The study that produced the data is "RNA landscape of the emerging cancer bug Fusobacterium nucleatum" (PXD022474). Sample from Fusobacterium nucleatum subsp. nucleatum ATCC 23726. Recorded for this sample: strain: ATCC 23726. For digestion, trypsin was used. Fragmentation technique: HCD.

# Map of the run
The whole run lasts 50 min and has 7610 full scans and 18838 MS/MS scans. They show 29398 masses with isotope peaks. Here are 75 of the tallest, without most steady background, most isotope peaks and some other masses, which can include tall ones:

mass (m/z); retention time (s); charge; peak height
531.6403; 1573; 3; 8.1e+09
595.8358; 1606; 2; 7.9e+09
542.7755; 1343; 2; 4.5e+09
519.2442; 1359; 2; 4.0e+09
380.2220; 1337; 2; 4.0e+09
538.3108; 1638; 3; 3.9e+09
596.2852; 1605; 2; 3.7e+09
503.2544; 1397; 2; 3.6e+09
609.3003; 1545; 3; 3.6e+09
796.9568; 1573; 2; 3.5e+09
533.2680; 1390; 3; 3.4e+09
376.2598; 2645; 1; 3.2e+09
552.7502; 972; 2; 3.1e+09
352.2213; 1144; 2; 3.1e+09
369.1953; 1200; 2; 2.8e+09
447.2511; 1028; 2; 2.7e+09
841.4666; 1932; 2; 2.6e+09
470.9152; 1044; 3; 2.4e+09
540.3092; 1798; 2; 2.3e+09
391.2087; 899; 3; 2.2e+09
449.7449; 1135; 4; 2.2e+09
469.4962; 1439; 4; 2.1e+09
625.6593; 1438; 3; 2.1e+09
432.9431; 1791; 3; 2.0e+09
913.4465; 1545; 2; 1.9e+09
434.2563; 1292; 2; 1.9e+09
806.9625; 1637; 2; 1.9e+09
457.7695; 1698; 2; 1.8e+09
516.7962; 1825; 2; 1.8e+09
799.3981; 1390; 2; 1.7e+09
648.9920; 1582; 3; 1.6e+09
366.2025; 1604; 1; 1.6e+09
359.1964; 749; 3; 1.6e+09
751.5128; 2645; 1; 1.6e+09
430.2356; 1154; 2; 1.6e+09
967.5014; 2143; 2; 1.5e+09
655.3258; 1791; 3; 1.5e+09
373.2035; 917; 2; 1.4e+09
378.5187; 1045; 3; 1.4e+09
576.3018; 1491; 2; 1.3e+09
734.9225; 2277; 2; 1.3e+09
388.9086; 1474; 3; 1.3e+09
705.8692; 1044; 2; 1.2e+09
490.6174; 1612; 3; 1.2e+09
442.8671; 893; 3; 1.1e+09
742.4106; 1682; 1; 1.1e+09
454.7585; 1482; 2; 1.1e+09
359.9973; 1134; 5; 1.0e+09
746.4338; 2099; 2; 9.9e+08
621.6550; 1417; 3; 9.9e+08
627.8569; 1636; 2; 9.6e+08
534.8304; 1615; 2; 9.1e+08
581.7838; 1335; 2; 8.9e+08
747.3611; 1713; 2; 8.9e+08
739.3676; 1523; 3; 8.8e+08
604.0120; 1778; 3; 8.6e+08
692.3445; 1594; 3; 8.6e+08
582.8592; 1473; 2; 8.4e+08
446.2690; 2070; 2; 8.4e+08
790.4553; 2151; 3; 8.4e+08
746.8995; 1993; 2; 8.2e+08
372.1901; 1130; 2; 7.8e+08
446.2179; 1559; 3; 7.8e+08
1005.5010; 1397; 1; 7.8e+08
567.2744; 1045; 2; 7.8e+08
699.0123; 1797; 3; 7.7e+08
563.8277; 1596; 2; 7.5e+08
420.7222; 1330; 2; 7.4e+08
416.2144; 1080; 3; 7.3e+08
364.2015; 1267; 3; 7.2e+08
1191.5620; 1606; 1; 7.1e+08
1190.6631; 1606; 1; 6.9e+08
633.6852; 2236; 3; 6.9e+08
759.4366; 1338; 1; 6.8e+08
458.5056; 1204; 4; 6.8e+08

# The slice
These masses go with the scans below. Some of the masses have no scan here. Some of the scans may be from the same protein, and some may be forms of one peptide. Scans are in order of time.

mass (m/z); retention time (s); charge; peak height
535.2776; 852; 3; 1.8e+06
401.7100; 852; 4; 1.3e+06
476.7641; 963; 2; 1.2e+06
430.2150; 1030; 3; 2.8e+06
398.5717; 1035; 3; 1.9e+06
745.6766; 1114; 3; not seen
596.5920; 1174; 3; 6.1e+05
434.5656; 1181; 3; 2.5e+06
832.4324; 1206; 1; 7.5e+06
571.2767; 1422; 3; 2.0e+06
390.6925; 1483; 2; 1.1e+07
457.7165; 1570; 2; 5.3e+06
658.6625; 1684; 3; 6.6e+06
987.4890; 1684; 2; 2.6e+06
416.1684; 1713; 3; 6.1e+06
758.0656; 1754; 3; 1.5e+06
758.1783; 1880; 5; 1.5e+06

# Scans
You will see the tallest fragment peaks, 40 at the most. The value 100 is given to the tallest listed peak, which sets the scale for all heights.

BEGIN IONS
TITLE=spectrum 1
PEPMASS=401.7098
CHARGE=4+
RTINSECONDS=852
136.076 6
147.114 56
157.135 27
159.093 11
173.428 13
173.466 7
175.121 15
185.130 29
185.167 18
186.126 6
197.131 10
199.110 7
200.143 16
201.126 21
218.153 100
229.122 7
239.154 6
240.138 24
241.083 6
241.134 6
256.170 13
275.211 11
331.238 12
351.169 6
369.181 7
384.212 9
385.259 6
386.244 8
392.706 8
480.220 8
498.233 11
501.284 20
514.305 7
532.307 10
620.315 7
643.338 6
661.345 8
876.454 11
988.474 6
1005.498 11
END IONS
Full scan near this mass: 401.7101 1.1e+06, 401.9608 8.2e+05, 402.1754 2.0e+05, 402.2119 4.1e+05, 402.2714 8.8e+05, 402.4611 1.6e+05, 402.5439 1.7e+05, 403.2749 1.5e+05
Annotated peaks: 147.114 = y1, 275.211 = y2, 876.454 = y7, 1005.498 = y8, 385.259 = y3-H2O, 386.244 = y3-NH3, 514.305 = y4-H2O, 988.474 = y8-NH3, 185.167 = a2
Sequence: IVEEKETNEEQKK
ID confidence: high
Protein: Bifunctional protein GlmU (glmU, D5RDF8)

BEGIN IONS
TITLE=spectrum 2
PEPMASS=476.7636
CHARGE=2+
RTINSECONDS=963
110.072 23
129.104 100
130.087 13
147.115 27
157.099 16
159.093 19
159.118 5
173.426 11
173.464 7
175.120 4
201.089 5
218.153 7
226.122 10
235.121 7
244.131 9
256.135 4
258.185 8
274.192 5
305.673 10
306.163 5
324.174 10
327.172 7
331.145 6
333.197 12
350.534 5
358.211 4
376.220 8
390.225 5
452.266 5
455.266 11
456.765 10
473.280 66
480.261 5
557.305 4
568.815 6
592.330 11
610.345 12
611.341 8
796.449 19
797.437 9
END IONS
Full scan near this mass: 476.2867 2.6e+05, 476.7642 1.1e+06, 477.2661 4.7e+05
Annotated peaks: 147.115 = y1, 218.153 = y2, 376.220 = y4, 473.280 = y5, 610.345 = y6, 305.673 = y6++, 796.449 = y8, 157.099 = b2, 244.131 = b3, 480.261 = b5, 130.087 = y1-NH3, 358.211 = y4-H2O, 455.266 = y5-H2O, 592.330 = y6-H2O, 226.122 = b3-H2O, 129.104 = a2, 452.266 = a5, 235.121 = HP internal, 256.135 = PGT internal, 327.172 = PGTA internal, 110.072 = imm. H
Sequence: GVSVHPGTAK
ID confidence: high
Protein: Peptidase T (pepT, P58794)

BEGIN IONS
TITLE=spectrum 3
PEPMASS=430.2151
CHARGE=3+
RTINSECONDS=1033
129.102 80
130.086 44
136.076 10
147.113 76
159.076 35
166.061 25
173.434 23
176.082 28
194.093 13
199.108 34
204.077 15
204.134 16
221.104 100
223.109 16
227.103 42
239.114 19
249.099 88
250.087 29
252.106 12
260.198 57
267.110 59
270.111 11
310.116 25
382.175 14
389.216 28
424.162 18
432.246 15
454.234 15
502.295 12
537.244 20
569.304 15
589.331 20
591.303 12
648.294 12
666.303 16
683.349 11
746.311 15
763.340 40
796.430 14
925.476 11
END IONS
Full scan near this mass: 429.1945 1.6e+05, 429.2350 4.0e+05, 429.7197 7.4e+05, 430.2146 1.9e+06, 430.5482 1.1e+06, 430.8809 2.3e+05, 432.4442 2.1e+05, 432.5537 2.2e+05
Annotated peaks: 147.113 = y1, 260.198 = y2, 432.246 = y4, 569.304 = y5, 683.349 = y6, 796.430 = y7, 925.476 = y8, 267.110 = b2, 129.102 = y1-H2O, 130.086 = y1-NH3, 454.234 = y8-H2O++, 249.099 = b2-H2O, 239.114 = a2, 310.116 = HGD internal
Sequence: EHPEINHGDIK
ID confidence: high
Protein: a variant or close relative of Peptidase T (pepT, P58794)

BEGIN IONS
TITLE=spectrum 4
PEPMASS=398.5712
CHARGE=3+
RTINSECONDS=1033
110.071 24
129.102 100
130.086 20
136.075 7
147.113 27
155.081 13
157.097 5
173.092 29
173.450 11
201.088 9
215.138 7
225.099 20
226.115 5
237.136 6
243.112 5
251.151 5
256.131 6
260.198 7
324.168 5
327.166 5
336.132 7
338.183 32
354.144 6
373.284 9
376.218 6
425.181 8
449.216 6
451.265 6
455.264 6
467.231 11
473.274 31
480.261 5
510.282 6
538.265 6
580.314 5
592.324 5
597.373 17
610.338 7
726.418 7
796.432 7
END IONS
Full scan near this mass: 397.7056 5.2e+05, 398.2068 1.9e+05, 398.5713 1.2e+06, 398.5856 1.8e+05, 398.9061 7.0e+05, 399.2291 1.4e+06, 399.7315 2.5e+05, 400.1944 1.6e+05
Against scan 2, the neutral mass is about 241.18 Da heavier. Recurring here: scan 2's y1, y4, y5, y6 and y8.
Annotated peaks: 147.113 = y1, 376.218 = y4, 473.274 = y5, 237.136 = y5++, 610.338 = y6, 796.432 = y8, 129.102 = y1-H2O, 130.086 = y1-NH3, 455.264 = y5-H2O, 592.324 = y6-H2O, 480.261 = b10-NH3++, 256.131 = PGT internal, 324.168 = SVH internal, 327.166 = PGTA internal, 110.071 = imm. H
Sequence: IKGVSVHPGTAK
ID confidence: fairly high
Protein: Peptidase T (pepT, P58794)

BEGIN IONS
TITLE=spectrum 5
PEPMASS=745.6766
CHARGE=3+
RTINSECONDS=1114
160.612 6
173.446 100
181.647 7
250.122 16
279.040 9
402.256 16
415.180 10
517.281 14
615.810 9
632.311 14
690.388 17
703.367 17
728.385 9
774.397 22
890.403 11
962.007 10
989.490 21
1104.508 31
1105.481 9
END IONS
Annotated peaks: nothing assigned
Sequence: unassigned

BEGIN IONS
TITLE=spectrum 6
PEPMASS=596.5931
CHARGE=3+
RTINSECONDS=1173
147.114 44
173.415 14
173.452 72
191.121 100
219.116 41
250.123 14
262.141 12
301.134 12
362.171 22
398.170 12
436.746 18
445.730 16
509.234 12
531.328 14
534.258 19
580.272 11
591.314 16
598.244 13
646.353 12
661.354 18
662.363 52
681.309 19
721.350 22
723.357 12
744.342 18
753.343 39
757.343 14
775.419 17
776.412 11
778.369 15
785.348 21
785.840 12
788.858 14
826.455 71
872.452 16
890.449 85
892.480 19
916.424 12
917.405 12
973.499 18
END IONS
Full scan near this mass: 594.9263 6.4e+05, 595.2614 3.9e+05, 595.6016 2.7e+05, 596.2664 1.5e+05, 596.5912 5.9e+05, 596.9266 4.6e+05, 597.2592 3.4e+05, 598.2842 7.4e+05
Annotated peaks: 147.114 = y1, 262.141 = y2, 531.328 = y4, 646.353 = y5, 890.449 = y7, 445.730 = y7++, 785.348 = y14++, 219.116 = b2, 826.455 = y7-CH4SO, 872.452 = y7-H2O, 753.343 = y14-CH4SO++, 191.121 = a2, 744.342 = PM(ox)DRID internal
Sequence: FAGSSDDAM(ox)PM(ox)DRIDK
ID confidence: fairly high
Protein: L-lysine 2,3-aminomutase (kamA, Q8RHX4)

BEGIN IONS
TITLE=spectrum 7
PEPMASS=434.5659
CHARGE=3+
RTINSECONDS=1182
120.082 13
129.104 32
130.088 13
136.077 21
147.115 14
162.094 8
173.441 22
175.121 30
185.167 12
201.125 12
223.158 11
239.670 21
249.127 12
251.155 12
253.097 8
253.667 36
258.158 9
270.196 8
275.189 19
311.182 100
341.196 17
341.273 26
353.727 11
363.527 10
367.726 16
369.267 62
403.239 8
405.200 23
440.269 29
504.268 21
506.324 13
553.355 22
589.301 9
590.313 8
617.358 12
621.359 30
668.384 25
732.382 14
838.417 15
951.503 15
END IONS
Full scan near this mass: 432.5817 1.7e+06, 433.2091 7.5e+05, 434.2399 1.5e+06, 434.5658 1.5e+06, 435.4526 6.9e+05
Annotated peaks: 175.121 = y1, 270.196 = b2, 369.267 = b3, 506.324 = b4, 253.667 = b4++, 621.359 = b5, 311.182 = b5++, 367.726 = b6++, 258.158 = y2-CH4SO, 405.200 = y3-CH4SO, 504.268 = y4-CH4SO, 732.382 = y6-CH4SO, 341.273 = a3
Sequence: RLVHDLVM(ox)M(ox)R
ID confidence: high
Protein: L-lysine 2,3-aminomutase (kamA, Q8RHX4)

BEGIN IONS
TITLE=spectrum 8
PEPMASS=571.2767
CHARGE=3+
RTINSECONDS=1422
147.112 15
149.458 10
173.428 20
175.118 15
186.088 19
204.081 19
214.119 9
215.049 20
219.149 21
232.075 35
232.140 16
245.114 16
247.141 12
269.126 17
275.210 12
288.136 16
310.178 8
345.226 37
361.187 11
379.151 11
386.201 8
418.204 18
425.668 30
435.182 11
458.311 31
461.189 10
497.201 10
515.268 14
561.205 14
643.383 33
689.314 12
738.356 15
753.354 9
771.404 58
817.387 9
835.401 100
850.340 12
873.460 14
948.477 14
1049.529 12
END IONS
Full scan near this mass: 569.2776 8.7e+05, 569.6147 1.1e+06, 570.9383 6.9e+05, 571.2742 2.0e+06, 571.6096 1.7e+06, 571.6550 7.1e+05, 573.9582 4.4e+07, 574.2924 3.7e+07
Annotated peaks: 147.112 = y1, 275.210 = y2, 738.356 = y6, 835.401 = y7, 418.204 = y7++, 948.477 = y8, 1049.529 = y9, 232.075 = b2, 771.404 = y7-CH4SO, 817.387 = y7-H2O, 386.201 = y7-CH4SO++, 204.081 = a2, 361.187 = FVN internal
Sequence: AC(cam)FVNATLPSNM(ox)DKK
ID confidence: high
Protein: a variant or close relative of Peptidase T (pepT, P58794)

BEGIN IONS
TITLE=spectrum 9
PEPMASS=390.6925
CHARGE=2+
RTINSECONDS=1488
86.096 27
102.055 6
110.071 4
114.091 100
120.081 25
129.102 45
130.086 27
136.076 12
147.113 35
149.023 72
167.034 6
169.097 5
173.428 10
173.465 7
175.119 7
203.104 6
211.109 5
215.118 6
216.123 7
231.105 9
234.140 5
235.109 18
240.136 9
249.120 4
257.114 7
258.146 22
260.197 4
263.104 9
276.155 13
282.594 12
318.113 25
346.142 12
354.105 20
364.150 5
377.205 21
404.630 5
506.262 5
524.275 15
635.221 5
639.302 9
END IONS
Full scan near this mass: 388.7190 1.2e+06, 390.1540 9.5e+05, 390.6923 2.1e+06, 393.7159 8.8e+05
Annotated peaks: nothing assigned
Sequence: unassigned

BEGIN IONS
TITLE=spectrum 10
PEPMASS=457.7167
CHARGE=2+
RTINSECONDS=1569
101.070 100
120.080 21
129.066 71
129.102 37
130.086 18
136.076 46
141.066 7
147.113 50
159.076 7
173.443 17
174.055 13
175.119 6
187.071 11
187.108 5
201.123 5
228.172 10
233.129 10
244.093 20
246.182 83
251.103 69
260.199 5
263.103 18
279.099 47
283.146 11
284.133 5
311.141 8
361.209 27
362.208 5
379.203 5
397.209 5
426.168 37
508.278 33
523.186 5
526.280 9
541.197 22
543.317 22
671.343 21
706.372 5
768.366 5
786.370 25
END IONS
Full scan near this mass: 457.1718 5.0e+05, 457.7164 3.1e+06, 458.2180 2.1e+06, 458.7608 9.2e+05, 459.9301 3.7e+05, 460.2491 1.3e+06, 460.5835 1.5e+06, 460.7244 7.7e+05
Annotated peaks: 147.113 = y1, 246.182 = y2, 361.209 = y3, 508.278 = y4, 671.343 = y5, 786.370 = y6, 129.066 = b2, 244.093 = b3, 129.102 = y1-H2O, 130.086 = y1-NH3, 228.172 = y2-H2O, 101.070 = a2, 159.076 = AD-CO internal, 187.071 = AD internal, 251.103 = DY-CO internal, 263.103 = FD internal, 279.099 = DY internal, 283.146 = YF-CO internal, 311.141 = YF internal, 426.168 = DYF internal, 541.197 = DYFD internal, 120.080 = imm. F, 136.076 = imm. Y
Sequence: GADYFDVK
ID confidence: high
Protein: Peptidase T (pepT, P58794)

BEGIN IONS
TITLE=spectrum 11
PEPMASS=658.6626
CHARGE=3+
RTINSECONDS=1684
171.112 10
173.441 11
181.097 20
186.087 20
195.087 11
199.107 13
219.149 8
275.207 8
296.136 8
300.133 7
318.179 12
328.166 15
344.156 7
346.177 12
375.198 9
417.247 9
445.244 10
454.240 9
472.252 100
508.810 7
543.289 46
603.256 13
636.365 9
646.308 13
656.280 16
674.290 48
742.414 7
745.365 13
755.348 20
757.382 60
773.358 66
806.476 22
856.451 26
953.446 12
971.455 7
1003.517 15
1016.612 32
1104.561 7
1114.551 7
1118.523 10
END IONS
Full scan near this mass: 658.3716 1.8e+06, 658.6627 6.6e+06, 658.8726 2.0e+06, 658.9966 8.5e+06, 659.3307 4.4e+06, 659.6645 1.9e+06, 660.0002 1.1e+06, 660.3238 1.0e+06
Annotated peaks: 318.179 = y4, 375.198 = y5, 472.252 = y6, 543.289 = y7, 757.382 = y9, 856.451 = y10, 1003.517 = y11, 1104.561 = y12, 195.087 = b2, 296.136 = b3, 603.256 = b6, 674.290 = b7, 773.358 = b8, 971.455 = b10, 1118.523 = b11, 656.280 = b7-H2O, 755.348 = b8-H2O, 953.446 = b10-H2O, 745.365 = a8, 171.112 = AV internal, 181.097 = PT-H2O internal, 199.107 = PT internal, 328.166 = PTF-H2O internal, 346.177 = PTF internal, 445.244 = VPTF internal
Sequence: GHTSGYAVPTFVVDAPGGGGK
ID confidence: high
Protein: L-lysine 2,3-aminomutase (kamA, Q8RHX4)

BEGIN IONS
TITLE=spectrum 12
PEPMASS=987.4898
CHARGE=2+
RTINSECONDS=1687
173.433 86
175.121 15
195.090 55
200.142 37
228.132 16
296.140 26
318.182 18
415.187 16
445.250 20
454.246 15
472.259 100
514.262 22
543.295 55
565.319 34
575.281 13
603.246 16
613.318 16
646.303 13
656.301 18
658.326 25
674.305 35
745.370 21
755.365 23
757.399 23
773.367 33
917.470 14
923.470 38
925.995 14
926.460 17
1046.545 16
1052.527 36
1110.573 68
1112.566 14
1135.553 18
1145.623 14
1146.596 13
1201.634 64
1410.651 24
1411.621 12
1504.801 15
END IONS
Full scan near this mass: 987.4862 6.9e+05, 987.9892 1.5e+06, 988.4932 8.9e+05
Same neutral mass as scan 11, at another charge and at about the same time. The peaks in common include scan 11's b2, b3, b7, b8, y4, y6, y7 and y9.
Annotated peaks: 318.182 = y4, 472.259 = y6, 543.295 = y7, 658.326 = y8, 757.399 = y9, 1201.634 = y13, 195.090 = b2, 296.140 = b3, 674.305 = b7, 773.367 = b8, 755.365 = b8-H2O, 646.303 = a7, 745.370 = a8, 445.250 = VPTF internal
Sequence: GHTSGYAVPTFVVDAPGGGGK
ID confidence: fairly high
Protein: L-lysine 2,3-aminomutase (kamA, Q8RHX4)

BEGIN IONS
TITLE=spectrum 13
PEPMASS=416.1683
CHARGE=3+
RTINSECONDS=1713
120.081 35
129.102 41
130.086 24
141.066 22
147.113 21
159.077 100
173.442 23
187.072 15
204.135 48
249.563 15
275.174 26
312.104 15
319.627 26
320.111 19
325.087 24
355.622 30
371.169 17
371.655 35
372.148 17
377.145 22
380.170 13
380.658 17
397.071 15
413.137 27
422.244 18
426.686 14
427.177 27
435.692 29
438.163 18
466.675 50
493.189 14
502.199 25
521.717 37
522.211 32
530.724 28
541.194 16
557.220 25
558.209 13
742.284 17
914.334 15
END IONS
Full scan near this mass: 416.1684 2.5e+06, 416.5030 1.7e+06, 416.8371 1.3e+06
Annotated peaks: nothing assigned
Sequence: no peptide assigned

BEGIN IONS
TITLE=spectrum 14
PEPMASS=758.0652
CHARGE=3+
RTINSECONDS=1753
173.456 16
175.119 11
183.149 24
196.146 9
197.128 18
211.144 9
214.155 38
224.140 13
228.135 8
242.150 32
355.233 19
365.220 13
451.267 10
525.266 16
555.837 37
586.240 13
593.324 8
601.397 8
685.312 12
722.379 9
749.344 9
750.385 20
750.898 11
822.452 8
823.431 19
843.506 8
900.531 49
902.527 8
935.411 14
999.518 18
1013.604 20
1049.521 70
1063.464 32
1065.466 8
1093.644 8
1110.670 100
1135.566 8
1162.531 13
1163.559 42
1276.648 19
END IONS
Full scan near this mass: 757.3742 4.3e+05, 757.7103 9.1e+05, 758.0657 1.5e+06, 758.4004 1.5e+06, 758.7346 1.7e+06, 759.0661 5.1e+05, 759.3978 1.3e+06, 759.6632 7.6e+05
Annotated peaks: 175.119 = y1, 601.397 = y5, 843.506 = y7, 900.531 = y8, 1013.604 = y9, 1110.670 = y10, 555.837 = y10++, 749.344 = b6, 935.411 = b8, 1063.464 = b10, 1162.531 = b11, 1049.521 = b20++, 1093.644 = y10-NH3, 183.149 = PL-CO internal, 197.128 = VP internal, 211.144 = PL internal, 228.135 = AGV internal
Sequence: KAC(cam)EM(ox)LADAGVPLGNQTVLLR
ID confidence: fairly high
Protein: L-lysine 2,3-aminomutase (kamA, Q8RHX4)

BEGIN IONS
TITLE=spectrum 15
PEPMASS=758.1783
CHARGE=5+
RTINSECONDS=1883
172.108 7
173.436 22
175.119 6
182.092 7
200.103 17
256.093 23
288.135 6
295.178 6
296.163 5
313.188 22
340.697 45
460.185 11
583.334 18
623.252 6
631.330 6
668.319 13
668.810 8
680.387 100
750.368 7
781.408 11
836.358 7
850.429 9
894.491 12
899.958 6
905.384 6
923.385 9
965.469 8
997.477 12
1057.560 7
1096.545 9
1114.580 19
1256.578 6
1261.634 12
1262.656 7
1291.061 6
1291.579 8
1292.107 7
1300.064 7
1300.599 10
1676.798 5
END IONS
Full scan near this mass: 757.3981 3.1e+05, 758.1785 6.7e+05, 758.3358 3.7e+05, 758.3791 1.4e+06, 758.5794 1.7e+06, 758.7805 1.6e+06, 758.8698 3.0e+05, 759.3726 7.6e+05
Annotated peaks: 175.119 = y1, 583.334 = y5, 680.387 = y6, 340.697 = y6++, 200.103 = b2, 313.188 = b3, 182.092 = b2-H2O, 295.178 = b3-H2O, 296.163 = b3-NH3, 172.108 = a2
Sequence: QAIPTIQEIHQSDADLLDPLHEDEDSPVPGLTHR
ID confidence: low
Protein: L-lysine 2,3-aminomutase (kamA, Q8RHX4), if the peptide is right

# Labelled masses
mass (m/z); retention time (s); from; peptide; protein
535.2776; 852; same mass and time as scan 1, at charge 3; IVEEKETNEEQKK; glmU
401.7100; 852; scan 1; IVEEKETNEEQKK; glmU
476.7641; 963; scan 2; GVSVHPGTAK; pepT
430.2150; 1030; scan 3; EHPEINHGDIK; a variant or close relative of pepT
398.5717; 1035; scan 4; IKGVSVHPGTAK; pepT
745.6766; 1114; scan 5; unlabelled; -
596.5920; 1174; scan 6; FAGSSDDAM(ox)PM(ox)DRIDK; kamA
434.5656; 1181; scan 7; RLVHDLVM(ox)M(ox)R; kamA
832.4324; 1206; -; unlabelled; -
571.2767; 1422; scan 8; AC(cam)FVNATLPSNM(ox)DKK; a variant or close relative of pepT
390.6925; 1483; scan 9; unlabelled; -
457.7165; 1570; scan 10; GADYFDVK; pepT
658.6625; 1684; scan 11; GHTSGYAVPTFVVDAPGGGGK; kamA
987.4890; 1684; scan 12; GHTSGYAVPTFVVDAPGGGGK; kamA
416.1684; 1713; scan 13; unlabelled; -
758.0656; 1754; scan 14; KAC(cam)EM(ox)LADAGVPLGNQTVLLR; kamA
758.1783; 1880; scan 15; QAIPTIQEIHQSDADLLDPLHEDEDSPVPGLTHR (uncertain); kamA, if the peptide is right

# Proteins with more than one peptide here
- Scans 2, 3, 4, 8 and 10: 5 peptides of Peptidase T (pepT, P58794) or of its close relatives.
- Scans 6, 7, 11, 12 and 14: 4 peptides of L-lysine 2,3-aminomutase (kamA, Q8RHX4). These scans cover residues 139-154, 245-265, 276-285 and 319-339 of its 425 residues. Scan 15 may belong here too.